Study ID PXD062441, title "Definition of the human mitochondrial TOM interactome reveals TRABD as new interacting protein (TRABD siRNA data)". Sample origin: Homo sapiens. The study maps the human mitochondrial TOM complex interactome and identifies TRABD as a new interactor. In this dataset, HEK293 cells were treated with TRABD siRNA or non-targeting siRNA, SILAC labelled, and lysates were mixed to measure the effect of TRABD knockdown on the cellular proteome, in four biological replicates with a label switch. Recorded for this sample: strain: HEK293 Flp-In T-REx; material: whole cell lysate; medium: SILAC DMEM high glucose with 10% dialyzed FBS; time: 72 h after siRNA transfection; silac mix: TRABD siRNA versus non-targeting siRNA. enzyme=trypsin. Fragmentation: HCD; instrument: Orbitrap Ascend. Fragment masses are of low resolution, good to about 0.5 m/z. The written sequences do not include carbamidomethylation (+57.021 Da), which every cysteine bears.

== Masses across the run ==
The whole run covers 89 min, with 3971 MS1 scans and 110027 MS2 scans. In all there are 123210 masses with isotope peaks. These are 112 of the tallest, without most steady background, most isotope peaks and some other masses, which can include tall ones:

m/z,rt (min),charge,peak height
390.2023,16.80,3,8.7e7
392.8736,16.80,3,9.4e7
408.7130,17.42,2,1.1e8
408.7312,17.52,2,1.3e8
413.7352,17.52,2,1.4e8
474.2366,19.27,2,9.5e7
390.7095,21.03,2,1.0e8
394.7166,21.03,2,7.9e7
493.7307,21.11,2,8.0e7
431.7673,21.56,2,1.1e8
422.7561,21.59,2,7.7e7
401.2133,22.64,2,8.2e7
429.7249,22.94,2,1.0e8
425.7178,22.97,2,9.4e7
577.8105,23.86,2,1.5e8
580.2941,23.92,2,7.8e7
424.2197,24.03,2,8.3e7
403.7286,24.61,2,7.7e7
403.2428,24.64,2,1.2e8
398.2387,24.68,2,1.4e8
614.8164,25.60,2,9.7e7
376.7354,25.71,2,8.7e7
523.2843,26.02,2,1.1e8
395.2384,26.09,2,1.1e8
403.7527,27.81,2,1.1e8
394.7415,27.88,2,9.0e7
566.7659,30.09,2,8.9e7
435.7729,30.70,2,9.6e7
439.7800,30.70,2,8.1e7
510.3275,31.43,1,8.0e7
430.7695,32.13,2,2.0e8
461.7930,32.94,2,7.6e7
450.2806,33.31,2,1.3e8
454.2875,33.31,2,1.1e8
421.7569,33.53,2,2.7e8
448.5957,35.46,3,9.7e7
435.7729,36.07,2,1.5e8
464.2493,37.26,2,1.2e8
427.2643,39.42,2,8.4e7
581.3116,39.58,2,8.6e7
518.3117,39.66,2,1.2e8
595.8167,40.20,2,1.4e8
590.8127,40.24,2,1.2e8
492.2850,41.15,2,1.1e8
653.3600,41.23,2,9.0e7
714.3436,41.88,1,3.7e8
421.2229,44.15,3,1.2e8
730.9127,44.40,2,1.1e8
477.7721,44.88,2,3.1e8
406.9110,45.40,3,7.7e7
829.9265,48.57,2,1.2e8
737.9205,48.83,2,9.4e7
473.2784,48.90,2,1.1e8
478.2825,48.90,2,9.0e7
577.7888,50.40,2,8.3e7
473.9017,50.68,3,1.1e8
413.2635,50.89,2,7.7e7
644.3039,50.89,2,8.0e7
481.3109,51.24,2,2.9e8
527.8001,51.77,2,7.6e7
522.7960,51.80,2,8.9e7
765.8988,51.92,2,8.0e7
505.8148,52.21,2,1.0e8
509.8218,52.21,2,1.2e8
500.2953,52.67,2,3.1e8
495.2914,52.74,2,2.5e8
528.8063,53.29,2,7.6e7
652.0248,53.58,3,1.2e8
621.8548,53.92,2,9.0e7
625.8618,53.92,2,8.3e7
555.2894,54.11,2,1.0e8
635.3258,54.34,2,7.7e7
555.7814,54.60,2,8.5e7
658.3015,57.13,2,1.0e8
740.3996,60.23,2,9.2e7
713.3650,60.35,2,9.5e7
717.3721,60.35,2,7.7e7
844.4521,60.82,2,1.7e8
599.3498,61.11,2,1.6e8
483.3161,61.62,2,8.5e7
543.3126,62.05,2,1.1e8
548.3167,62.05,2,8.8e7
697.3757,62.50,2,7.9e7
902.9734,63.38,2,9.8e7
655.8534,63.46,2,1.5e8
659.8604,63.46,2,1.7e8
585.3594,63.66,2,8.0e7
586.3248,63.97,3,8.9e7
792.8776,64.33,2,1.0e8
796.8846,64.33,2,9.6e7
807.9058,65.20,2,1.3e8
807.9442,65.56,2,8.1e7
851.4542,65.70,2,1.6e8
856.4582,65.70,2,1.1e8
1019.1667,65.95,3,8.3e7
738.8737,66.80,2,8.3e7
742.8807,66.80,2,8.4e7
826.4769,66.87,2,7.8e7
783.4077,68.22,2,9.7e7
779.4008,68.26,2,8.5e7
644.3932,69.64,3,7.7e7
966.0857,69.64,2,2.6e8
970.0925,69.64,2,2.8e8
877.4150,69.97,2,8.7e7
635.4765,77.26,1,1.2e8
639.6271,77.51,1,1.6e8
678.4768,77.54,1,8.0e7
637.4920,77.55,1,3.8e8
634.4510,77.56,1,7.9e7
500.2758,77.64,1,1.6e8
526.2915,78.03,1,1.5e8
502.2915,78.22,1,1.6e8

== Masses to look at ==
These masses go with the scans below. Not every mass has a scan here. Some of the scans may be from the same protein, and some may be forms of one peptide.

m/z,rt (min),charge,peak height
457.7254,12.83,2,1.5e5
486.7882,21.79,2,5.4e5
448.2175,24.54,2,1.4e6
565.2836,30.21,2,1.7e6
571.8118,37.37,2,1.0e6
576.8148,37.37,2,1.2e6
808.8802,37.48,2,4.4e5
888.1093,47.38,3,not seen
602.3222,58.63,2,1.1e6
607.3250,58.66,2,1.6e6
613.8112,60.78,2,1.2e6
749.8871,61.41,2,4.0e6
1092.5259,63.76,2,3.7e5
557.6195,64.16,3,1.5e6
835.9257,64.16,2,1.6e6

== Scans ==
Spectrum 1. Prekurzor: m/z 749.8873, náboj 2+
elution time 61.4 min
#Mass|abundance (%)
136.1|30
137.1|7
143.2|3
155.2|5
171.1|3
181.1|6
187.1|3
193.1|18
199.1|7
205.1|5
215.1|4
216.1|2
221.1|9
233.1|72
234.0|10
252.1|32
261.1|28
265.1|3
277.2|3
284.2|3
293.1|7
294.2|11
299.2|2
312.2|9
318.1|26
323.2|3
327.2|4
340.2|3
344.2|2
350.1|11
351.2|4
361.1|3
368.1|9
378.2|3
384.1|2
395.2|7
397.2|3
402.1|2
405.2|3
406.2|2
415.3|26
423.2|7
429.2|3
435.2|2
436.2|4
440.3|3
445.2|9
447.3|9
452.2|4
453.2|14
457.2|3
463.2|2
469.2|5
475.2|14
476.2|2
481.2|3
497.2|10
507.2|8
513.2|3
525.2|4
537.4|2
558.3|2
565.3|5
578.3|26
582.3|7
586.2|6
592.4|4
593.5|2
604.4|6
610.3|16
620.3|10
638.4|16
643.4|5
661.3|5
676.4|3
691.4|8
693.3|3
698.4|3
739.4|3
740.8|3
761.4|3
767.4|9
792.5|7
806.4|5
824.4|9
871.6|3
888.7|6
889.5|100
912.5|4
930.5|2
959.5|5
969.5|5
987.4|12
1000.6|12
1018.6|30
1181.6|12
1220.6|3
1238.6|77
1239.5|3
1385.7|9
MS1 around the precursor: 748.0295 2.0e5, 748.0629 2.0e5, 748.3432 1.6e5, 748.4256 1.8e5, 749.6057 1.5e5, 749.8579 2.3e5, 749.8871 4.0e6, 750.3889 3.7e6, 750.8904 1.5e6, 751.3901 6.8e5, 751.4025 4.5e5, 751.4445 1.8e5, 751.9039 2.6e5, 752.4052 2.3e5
Possible identities:
- LFGYEPTIYYPK(+8.01) [0.99]
Source protein: NAD(P)H-hydrate epimerase (NAXE, Q8NCW5)
Peaks accounted for: Y immonium (136.1) | y(1) (155.2) | a(2) (233.1) | y(2) (252.1) | b(2) (261.1) | b(3) (318.1) | y(3) (415.3) | y(7) 2+ (445.2) | a(4) (453.2) | b(4)-H2O (463.2) | b(4) (481.2) | y(4) (578.3) | a(5) (582.3) | b(5)-H2O (592.4) | b(5) (610.3) | y(5) (691.4) | y(6) (792.5) | y(7)-H2O (871.6) | y(7) (889.5) | y(8)-H2O (1000.6) | y(8) (1018.6) | y(9) (1181.6) | y(10)-H2O (1220.6) | y(10) (1238.6) | y(10) iso1 (1239.5) | y(11) (1385.7)

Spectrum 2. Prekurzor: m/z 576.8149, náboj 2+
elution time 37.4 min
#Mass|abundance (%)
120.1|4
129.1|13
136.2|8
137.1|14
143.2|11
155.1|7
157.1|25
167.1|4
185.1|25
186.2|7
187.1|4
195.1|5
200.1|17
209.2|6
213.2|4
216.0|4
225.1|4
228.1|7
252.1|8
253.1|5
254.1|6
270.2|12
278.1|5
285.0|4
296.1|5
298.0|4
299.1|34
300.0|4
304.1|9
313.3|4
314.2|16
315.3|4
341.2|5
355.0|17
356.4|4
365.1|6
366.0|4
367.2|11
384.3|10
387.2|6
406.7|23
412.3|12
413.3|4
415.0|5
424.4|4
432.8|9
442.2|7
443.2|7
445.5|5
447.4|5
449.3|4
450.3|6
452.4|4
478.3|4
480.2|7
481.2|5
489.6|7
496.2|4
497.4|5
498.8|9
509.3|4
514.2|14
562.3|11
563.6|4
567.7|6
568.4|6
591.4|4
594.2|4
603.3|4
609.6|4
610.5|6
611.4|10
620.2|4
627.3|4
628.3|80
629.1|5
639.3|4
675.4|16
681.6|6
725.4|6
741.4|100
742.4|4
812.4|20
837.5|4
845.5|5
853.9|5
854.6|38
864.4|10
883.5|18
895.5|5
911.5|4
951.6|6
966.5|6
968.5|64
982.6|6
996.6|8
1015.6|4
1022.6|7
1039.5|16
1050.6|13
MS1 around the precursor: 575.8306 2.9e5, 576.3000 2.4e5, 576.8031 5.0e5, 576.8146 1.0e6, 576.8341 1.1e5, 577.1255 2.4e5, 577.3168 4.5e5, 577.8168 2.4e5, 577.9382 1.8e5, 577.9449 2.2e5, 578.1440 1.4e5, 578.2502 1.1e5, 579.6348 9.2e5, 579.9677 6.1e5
Possible identities:
- LANLINAEER(+10.01) [0.99]
Source protein: DNA mismatch repair protein Msh6 (MSH6, P52701)
Peaks accounted for: a(2) (157.1) | y(1) or b(2) (185.1) | b(3) (299.1) | y(2) (314.2) | a(4) (384.3) | b(4) (412.3) | b(4) iso1 (413.3) | y(3) (443.2) | y(4)-H2O (496.2) | y(4) (514.2) | y(5) (628.3) | y(6) (741.4) | y(6) iso1 (742.4) | y(7)-NH3 (837.5) | y(7) (854.6) | y(8) (968.5) | y(9) (1039.5)

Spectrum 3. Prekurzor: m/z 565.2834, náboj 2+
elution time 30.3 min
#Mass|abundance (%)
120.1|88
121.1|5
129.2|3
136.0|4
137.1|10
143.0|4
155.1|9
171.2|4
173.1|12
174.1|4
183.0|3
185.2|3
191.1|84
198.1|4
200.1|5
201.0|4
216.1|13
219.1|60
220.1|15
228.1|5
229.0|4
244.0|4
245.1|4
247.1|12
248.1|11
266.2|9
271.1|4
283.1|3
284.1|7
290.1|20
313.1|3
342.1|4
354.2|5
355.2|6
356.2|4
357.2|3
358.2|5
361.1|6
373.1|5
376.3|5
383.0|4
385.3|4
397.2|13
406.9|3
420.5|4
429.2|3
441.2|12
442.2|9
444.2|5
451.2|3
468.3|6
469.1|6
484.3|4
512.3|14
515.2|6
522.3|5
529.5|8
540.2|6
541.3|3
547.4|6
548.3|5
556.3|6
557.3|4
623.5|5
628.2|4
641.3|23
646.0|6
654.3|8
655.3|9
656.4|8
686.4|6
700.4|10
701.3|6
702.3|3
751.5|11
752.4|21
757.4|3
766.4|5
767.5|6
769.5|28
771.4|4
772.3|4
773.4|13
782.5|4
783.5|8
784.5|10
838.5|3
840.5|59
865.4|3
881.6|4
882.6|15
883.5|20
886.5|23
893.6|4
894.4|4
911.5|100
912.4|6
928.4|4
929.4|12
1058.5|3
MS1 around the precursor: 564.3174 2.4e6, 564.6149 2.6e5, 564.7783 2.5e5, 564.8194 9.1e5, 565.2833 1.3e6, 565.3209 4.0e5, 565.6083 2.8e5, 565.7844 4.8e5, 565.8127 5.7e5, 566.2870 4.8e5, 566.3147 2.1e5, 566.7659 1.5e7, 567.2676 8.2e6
Possible identities:
- AFAAQEDLEK(+8.01) [0.99]
Source protein: Radixin (RDX, P35241)
Peaks accounted for: F immonium (120.1) | y(1)-H2O (137.1) | y(1) (155.1) | a(2) (191.1) | b(2) (219.1) | y(2)-H2O (266.2) | y(2) (284.1) | b(3) (290.1) | b(4) (361.1) | y(3) (397.2) | y(4) (512.3) | y(5) (641.3) | y(6)-H2O (751.5) | y(6)-NH3 (752.4) | y(6) (769.5) | y(7) (840.5) | y(8)-H2O (893.6) | y(8)-NH3 (894.4) | y(8) (911.5) | y(8) iso1 (912.4) | y(9) (1058.5)

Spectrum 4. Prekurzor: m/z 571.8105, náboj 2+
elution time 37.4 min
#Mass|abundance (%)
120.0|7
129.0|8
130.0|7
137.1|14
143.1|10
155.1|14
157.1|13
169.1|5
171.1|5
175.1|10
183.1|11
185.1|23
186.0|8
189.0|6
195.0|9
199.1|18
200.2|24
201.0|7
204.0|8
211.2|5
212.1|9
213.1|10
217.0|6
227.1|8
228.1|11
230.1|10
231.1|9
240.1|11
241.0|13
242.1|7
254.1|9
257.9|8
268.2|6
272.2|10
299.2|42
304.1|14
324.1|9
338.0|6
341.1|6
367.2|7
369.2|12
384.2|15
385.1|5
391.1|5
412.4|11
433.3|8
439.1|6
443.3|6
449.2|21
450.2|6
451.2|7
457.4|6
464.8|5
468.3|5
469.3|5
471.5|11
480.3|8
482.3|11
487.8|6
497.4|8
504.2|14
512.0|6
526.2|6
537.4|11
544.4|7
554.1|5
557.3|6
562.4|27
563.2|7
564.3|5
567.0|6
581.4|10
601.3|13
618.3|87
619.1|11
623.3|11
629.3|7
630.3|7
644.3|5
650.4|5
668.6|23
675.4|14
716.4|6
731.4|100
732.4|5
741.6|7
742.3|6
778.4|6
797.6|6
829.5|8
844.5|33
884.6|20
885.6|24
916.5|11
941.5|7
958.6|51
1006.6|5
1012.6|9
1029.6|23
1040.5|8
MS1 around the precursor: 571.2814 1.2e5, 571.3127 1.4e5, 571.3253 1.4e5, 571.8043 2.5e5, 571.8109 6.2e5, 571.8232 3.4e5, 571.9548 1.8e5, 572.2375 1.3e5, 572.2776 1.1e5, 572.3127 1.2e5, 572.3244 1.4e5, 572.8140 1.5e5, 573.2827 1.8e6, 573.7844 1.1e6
Relative to scan 2, the neutral mass is about 10.01 Da lighter. The peaks in common include that scan's b(3) and b(4). Moved by the same mass: scan 2's y(2) to 304.1, y(3) to 433.3, y(4) to 504.2, y(5) to 618.3, y(6) to 731.4.
Possible identities:
- LANLINAEER [0.99]
Source protein: DNA mismatch repair protein Msh6 (MSH6, P52701)
Peaks accounted for: a(2) or y(1)-H2O (157.1) | y(1) (175.1) | b(2) (185.1) | b(3) (299.2) | y(2) (304.1) | a(4) (384.2) | b(4) (412.4) | y(3) (433.3) | y(4) (504.2) | y(5)-NH3 (601.3) | y(5) (618.3) | y(6) (731.4) | y(6) iso1 (732.4) | y(7) (844.5) | y(8)-NH3 (941.5) | y(8) (958.6) | y(9)-NH3 (1012.6) | y(9) (1029.6)

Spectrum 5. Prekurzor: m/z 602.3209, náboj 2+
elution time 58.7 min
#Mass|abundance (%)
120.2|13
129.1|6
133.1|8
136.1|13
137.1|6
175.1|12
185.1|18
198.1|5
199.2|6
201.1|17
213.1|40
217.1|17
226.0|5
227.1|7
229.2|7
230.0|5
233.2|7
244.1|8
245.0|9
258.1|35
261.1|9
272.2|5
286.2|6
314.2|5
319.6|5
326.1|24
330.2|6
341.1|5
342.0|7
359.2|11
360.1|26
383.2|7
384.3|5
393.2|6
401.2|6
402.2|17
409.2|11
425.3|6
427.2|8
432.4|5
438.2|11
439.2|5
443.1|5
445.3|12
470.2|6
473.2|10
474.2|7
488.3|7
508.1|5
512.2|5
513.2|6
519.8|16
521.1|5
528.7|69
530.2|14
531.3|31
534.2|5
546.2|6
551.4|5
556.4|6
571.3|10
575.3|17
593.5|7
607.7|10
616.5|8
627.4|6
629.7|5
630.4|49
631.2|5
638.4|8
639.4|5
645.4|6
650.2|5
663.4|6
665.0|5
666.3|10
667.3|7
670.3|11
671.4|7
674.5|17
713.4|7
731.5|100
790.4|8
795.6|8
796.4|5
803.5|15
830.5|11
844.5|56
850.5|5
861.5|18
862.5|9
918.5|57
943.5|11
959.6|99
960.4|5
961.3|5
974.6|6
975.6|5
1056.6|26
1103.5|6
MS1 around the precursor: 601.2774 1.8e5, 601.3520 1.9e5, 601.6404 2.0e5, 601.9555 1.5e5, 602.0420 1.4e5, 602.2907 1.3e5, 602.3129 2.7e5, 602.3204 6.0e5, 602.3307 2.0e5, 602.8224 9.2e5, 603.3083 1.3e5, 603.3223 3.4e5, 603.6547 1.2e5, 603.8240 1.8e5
Possible identities:
- FPDLTVELNR [0.99]
Source protein: DNA mismatch repair protein Msh6 (MSH6, P52701)
Peaks accounted for: y(1) (175.1) | a(2) (217.1) | b(2)-H2O (227.1) | b(2) (245.0) | y(2)-NH3 (272.2) | b(3) (360.1) | y(3) (402.2) | a(4) (445.3) | b(4) (473.2) | y(9)-H2O 2+ (519.8) | y(9) 2+ (528.7) | y(4) (531.3) | b(5)-H2O (556.4) | y(5) (630.4) | y(5) iso1 (631.2) | a(6) (645.4) | y(6)-H2O (713.4) | y(6) (731.5) | y(7) (844.5) | y(8) (959.6) | y(8) iso1 (960.4) | y(9) (1056.6)

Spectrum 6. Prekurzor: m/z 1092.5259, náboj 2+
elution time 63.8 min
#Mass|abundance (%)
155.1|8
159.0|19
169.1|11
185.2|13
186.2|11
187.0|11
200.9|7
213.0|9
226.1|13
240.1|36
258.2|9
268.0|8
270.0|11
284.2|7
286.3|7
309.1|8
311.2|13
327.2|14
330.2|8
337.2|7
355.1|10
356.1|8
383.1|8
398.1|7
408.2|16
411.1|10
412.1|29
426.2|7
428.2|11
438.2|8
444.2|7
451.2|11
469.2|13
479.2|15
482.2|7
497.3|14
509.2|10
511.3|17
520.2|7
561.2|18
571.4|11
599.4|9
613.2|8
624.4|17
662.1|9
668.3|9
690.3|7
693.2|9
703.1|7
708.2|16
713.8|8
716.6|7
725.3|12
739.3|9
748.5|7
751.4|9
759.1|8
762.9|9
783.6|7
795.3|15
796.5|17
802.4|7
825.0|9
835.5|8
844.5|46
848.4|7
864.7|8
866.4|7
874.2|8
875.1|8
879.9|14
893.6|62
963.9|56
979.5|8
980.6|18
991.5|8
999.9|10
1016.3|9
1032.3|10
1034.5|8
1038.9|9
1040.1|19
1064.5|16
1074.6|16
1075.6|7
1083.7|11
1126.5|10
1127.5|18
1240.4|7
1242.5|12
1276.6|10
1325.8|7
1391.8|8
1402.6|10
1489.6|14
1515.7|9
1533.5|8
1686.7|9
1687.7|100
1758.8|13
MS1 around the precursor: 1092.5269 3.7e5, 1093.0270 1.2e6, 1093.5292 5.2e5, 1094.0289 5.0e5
Possible identities:
- SVAPAAPTSCDFSPGDLVWAK(+8.01) [0.99]
Source protein: DNA mismatch repair protein Msh6 (MSH6, P52701)
Peaks accounted for: y(1) (155.1) | b(2)-H2O (169.1) | y(2) (226.1) | b(3)-H2O (240.1) | b(3) (258.2) | a(4) (327.2) | b(4)-H2O (337.2) | b(4) (355.1) | a(5) (398.1) | b(5)-H2O (408.2) | y(3) (412.1) | b(5) (426.2) | a(6) (469.2) | b(6)-H2O (479.2) | b(6) (497.3) | y(4) (511.3) | y(5) (624.4) | y(6) (739.3) | y(7) (796.5) | y(15)-H2O 2+ (835.5) | y(15) 2+ (844.5) | y(16) 2+ (879.9) | y(8) (893.6) | y(18) 2+ (963.9) | y(9) (980.6) | p-H2O 2+ (1083.7) | y(10) (1127.5) | y(11) (1242.5) | y(12) (1402.6) | y(13) (1489.6) | y(15) (1687.7) | y(16) (1758.8)

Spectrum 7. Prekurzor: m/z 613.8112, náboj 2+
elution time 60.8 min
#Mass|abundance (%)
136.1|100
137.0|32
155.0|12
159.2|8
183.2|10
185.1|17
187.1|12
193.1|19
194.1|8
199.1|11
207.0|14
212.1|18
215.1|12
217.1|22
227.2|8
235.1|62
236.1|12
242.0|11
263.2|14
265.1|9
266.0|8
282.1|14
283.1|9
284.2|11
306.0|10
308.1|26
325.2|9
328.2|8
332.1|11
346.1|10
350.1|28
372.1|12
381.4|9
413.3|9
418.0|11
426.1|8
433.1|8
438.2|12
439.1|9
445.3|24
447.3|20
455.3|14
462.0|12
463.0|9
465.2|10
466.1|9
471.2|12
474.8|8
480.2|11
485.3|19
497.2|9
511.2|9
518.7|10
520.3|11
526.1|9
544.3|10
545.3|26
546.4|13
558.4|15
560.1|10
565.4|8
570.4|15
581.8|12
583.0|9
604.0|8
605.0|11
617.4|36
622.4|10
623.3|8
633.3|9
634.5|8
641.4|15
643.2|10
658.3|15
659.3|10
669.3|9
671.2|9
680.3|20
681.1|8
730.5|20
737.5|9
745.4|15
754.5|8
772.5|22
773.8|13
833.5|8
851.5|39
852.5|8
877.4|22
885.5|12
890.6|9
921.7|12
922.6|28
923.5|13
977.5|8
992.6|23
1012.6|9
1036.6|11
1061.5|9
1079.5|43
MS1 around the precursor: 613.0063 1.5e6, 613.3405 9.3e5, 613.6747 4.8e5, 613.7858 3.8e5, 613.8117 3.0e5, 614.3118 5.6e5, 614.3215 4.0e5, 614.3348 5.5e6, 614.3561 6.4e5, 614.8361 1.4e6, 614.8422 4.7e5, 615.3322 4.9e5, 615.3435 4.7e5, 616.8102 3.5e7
Possible identities:
- FSDFLGLYEK(+8.01) [0.99]
Source protein: Sorting nexin-1 (SNX1, Q13596)
Peaks accounted for: Y immonium (136.1) | a(2) (207.0) | b(2)-H2O (217.1) | b(2) (235.1) | y(2) (284.2) | b(3)-H2O (332.1) | b(3) (350.1) | y(3) (447.3) | b(4) (497.2) | p-H2O 2+ (605.0) | y(5) (617.4) | y(6) (730.5) | y(7) (877.4) | y(8) (992.6) | y(9)-H2O (1061.5) | y(9) (1079.5)

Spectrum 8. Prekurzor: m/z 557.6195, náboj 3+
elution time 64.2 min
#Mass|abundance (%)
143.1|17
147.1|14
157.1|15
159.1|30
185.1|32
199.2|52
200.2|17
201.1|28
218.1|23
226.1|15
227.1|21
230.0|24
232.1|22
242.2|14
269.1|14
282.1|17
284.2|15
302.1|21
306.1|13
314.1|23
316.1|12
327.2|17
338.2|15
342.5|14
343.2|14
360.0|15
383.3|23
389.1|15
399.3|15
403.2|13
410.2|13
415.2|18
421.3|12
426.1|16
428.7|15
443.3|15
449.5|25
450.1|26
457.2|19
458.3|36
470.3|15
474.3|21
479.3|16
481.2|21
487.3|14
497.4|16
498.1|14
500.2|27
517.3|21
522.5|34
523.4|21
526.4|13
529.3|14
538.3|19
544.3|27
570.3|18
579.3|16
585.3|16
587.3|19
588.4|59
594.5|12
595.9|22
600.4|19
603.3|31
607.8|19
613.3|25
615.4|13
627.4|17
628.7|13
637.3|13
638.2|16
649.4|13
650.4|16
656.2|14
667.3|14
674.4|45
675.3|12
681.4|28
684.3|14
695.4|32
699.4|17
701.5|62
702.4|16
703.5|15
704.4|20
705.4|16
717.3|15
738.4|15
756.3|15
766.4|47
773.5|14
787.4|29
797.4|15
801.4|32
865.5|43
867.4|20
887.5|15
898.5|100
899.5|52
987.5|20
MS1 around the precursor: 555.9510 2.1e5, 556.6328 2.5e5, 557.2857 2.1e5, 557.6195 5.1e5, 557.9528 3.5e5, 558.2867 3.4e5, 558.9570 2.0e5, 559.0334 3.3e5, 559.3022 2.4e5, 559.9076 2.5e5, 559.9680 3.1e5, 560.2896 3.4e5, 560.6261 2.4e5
Possible identities:
- NQEQLAAELAEFTAK(+8.01) [0.99]
Source protein: Radixin (RDX, P35241)
Peaks accounted for: y(2) (226.1) | y(3) (327.2) | y(4) (474.3) | b(4) (500.2) | y(5)-H2O or a(5) (585.3) | y(5) (603.3) | b(5) (613.3) | y(12) 2+ (650.4) | b(6)-NH3 (667.3) | y(6) (674.4) | y(6) iso1 (675.3) | b(6) (684.3) | y(7) (787.4) | y(9) (987.5)

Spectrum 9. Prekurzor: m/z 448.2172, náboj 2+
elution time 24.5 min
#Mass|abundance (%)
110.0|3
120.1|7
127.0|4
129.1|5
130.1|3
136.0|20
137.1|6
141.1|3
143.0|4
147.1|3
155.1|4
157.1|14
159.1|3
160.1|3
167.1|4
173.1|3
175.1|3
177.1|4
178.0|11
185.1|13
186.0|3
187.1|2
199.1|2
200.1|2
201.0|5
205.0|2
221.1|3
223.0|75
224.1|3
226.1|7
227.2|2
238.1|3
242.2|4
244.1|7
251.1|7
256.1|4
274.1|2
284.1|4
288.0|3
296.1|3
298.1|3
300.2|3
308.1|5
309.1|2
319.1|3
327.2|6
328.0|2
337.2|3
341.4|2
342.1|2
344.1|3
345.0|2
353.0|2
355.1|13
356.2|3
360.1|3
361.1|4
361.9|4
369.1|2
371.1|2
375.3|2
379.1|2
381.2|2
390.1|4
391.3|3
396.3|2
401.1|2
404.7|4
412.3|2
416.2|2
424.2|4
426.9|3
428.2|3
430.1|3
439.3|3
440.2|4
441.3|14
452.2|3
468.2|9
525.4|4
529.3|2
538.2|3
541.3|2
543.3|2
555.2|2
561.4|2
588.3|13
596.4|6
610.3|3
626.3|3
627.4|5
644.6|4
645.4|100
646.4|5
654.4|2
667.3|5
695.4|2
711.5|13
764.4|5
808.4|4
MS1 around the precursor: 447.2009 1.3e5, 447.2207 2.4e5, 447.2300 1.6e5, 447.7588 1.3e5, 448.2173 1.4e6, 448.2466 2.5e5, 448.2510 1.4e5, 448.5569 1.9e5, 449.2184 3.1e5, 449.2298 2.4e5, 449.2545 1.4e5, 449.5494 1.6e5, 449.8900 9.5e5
Possible identities:
- SYGFNAAR(+10.01) [0.99]
Source protein: DNA mismatch repair protein Msh6 (MSH6, P52701)
Peaks accounted for: F immonium (120.1) | Y immonium (136.0) | y(1) (185.1) | a(2) (223.0) | b(2) (251.1) | y(2) (256.1) | b(3) (308.1) | y(3) (327.2) | y(4)-NH3 (424.2) | y(4) (441.3) | y(5) (588.3) | y(6) (645.4) | y(6) iso1 (646.4) | b(7) (711.5) | y(7) (808.4)

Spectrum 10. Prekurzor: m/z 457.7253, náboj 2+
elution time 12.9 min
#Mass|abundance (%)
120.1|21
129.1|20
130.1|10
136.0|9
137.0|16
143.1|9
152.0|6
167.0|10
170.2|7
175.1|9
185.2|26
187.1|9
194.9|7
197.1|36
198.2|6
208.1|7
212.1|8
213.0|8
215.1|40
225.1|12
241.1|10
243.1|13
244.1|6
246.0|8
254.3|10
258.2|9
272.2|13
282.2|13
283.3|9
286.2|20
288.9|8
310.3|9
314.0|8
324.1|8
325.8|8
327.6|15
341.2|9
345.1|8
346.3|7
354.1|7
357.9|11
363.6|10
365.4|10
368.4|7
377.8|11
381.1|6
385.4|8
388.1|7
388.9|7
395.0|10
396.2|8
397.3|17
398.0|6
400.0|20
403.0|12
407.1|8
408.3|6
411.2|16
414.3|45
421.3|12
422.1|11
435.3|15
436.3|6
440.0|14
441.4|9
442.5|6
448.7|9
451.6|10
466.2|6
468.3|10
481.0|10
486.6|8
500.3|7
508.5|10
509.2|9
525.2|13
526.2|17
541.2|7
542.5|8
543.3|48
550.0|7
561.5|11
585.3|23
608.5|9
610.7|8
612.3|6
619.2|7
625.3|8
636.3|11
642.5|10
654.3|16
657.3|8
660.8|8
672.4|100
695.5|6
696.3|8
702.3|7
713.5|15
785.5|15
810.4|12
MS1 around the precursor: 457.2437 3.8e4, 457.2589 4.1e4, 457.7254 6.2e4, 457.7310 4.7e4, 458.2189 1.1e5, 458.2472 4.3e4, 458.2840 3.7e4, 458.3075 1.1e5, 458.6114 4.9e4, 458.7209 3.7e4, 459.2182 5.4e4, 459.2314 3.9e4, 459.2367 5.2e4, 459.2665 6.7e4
Possible identities:
- ELEEQTR(+10.01) [0.99]
Source protein: Radixin (RDX, P35241) (or a close relative)
Peaks accounted for: y(1) (185.2) | a(2) (215.1) | y(2) (286.2) | y(3)-NH3 (397.3) | y(3) (414.3) | p-H2O 2+ (448.7) | y(4) (543.3) | b(5)-NH3 (612.3) | y(5) (672.4) | y(6) (785.5)

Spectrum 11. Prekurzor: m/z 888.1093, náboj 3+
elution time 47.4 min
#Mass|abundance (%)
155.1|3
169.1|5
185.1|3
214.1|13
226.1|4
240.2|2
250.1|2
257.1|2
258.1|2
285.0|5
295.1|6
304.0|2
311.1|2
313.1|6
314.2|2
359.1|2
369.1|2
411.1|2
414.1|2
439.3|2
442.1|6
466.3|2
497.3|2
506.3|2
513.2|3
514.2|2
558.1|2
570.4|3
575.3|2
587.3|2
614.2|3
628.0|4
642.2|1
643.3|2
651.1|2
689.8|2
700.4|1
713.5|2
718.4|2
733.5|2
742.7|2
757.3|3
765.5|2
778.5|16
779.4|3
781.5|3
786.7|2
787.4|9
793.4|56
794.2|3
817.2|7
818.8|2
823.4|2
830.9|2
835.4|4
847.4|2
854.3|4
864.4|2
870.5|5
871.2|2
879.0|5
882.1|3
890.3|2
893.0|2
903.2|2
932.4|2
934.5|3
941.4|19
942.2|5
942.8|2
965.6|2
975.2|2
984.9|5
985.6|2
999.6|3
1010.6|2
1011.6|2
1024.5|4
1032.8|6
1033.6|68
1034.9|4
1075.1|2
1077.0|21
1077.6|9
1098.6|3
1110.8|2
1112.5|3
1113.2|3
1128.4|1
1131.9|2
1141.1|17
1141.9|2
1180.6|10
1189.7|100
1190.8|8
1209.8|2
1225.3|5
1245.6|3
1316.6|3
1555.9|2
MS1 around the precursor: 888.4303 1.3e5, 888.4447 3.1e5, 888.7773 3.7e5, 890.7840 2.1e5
Possible identities:
- AAAAPGASPSPGGDAAWSEAGPGPR(+10.01)PLAR(+10.01) [0.99]
Source protein: DNA mismatch repair protein Msh6 (MSH6, P52701)
Peaks accounted for: y(1) (185.1) | b(3) (214.1) | b(4) (285.0) | y(4) (466.3) | y(10) 2+ (506.3) | y(15) 2+ (778.5) | b(10) (781.5) | y(25)-H2O 3+ (787.4) | y(25) 3+ (793.4) | y(18) 2+ (893.0) | y(19) 2+ (941.4) | y(20) 2+ (984.9) | y(21) 2+ (1033.6) | y(22) 2+ (1077.0) | y(23) 2+ (1112.5) | y(24) 2+ (1141.1) | y(25)-H2O 2+ (1180.6) | y(25) 2+ (1189.7) | y(26) 2+ (1225.3) | y(15) (1555.9)

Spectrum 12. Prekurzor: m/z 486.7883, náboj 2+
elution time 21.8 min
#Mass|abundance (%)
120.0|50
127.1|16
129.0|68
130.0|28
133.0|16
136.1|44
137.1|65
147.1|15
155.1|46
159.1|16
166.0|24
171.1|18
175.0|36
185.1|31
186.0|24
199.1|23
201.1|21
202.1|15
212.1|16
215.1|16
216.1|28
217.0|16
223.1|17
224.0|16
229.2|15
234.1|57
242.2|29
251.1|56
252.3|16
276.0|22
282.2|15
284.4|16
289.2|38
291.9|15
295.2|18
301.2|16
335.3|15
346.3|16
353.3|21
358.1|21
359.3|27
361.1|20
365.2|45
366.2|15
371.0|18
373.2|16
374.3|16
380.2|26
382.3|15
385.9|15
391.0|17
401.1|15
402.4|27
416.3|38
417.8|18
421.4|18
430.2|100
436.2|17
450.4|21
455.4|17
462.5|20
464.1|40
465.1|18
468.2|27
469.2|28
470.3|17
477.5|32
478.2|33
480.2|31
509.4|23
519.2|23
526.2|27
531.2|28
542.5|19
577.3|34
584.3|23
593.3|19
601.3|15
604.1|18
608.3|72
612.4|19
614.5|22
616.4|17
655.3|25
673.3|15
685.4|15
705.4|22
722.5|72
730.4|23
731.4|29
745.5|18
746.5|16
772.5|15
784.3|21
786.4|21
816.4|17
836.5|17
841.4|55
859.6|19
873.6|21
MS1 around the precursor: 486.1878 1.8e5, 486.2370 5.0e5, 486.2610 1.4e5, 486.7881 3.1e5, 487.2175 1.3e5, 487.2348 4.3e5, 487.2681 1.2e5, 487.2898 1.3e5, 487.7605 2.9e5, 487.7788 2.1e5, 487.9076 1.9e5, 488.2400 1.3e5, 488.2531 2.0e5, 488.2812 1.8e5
Possible identities:
- IHNVGSPLK(+8.01) [0.99]
Source protein: DNA mismatch repair protein Msh6 (MSH6, P52701)
Peaks accounted for: y(1)-H2O (137.1) | y(1) (155.1) | a(2) (223.1) | b(2) (251.1) | y(3) (365.2) | y(3) iso1 (366.2) | y(8) 2+ (430.2) | b(4) (464.1) | p-H2O 2+ (477.5) | y(6) or b(6) (608.3) | y(7) (722.5)

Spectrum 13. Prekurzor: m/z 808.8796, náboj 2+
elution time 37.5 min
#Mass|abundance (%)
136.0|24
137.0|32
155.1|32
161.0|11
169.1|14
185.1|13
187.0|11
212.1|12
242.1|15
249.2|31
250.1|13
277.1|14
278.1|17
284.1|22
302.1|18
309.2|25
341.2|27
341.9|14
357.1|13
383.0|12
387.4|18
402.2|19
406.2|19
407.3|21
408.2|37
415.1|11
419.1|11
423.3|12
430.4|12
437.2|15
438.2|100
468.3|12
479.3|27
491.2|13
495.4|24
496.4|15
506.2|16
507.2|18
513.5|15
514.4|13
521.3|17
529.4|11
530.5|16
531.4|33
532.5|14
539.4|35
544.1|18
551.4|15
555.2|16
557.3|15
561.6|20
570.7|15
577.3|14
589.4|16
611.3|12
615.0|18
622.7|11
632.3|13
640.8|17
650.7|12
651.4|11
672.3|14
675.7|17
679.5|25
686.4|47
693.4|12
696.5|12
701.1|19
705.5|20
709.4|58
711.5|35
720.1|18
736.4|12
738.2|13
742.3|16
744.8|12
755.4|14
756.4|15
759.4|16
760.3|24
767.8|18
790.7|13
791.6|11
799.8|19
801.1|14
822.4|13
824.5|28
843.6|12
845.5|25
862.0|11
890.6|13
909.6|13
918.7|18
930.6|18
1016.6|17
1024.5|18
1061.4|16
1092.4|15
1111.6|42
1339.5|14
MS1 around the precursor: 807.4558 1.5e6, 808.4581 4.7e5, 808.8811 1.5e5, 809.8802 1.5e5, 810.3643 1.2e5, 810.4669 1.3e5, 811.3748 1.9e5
Possible identities:
- GMTSESDSIGLTPGEK(+8.01) [0.99]
Source protein: DNA mismatch repair protein Msh6 (MSH6, P52701)
Peaks accounted for: y(1) (155.1) | a(2) (161.0) | y(2) (284.1) | y(3) (341.2) | y(4) (438.2) | b(5) (506.2) | y(5)-H2O (521.3) | y(5) (539.4) | y(7) (709.4) | p-H2O 2+ (799.8) | y(8) (822.4) | y(9) (909.6) | y(10) (1024.5) | y(11) (1111.6)

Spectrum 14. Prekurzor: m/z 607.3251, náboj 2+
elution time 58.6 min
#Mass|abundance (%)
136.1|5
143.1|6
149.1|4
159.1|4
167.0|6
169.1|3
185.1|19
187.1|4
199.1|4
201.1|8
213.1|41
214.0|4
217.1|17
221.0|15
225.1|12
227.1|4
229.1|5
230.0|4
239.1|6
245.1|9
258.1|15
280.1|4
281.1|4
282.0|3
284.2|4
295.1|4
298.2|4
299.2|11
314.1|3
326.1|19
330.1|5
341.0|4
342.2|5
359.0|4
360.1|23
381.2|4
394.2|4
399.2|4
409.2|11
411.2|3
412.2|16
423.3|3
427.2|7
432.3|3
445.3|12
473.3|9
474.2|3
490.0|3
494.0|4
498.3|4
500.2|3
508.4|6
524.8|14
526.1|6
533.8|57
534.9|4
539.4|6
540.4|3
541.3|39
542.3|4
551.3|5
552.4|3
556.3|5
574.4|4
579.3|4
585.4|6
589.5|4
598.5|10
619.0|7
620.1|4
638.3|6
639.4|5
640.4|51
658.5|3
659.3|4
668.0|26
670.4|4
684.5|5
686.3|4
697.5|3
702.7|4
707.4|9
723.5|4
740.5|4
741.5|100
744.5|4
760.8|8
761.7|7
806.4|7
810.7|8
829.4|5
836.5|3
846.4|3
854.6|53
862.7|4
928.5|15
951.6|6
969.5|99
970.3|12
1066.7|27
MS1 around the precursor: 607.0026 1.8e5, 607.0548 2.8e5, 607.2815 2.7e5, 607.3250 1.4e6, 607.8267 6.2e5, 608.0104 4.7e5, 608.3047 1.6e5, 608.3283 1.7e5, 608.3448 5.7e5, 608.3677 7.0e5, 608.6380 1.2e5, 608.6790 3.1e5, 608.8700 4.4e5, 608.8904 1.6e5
Against scan 5, the neutral mass is about 10.01 Da heavier. The peaks in common include that scan's b(2), b(3) and b(4). Moved by the same mass: scan 5's y(1) to 185.1, y(3) to 412.2, y(4) to 541.3, y(5) to 640.4, y(6) to 741.5.
Possible identities:
- FPDLTVELNR(+10.01) [0.99]
Source protein: DNA mismatch repair protein Msh6 (MSH6, P52701)
Peaks accounted for: y(1) (185.1) | a(2) (217.1) | b(2)-H2O (227.1) | b(2) (245.1) | y(2) (299.2) | b(3)-H2O (342.2) | b(3) (360.1) | y(3)-H2O (394.2) | y(3) (412.2) | a(4) (445.3) | b(4) (473.3) | b(4) iso1 (474.2) | y(9)-H2O 2+ (524.8) | y(9) 2+ (533.8) | y(4) (541.3) | y(4) iso1 (542.3) | b(5)-H2O (556.3) | b(5) (574.4) | p-H2O 2+ (598.5) | y(5) (640.4) | y(6)-H2O (723.5) | y(6) (741.5) | y(7)-H2O (836.5) | y(7) (854.6) | y(8)-H2O (951.6) | y(8) (969.5) | y(9) (1066.7)

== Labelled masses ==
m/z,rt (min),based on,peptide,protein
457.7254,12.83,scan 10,ELEEQTR(+10.01),RDX (or a close relative)
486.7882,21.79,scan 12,IHNVGSPLK(+8.01),MSH6
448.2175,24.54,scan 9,SYGFNAAR(+10.01),MSH6
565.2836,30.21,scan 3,AFAAQEDLEK(+8.01),RDX
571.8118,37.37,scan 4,LANLINAEER,MSH6
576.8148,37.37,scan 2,LANLINAEER(+10.01),MSH6
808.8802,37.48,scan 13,GMTSESDSIGLTPGEK(+8.01),MSH6
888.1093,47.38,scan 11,AAAAPGASPSPGGDAAWSEAGPGPR(+10.01)PLAR(+10.01),MSH6
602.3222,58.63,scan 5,FPDLTVELNR,MSH6
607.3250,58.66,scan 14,FPDLTVELNR(+10.01),MSH6
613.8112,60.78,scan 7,FSDFLGLYEK(+8.01),SNX1
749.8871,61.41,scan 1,LFGYEPTIYYPK(+8.01),NAXE
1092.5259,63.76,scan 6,SVAPAAPTSCDFSPGDLVWAK(+8.01),MSH6
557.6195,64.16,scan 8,NQEQLAAELAEFTAK(+8.01),RDX
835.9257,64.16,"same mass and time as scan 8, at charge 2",NQEQLAAELAEFTAK(+8.01),RDX

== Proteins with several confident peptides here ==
- Scans 2, 4, 5, 6, 9, 11, 12, 13 and 14: 7 peptides of DNA mismatch repair protein Msh6 (MSH6, P52701). These scans cover residues 34-62, 79-99, 661-676, 825-833, 902-911, 1015-1024 and 1297-1304 of its 1360 residues.
- Scans 3, 8 and 10: 3 peptides of Radixin (RDX, P35241). These scans cover residues 364-370, 413-427 and 449-458 of its 583 residues. 1 of the peptides could also come from a close relative.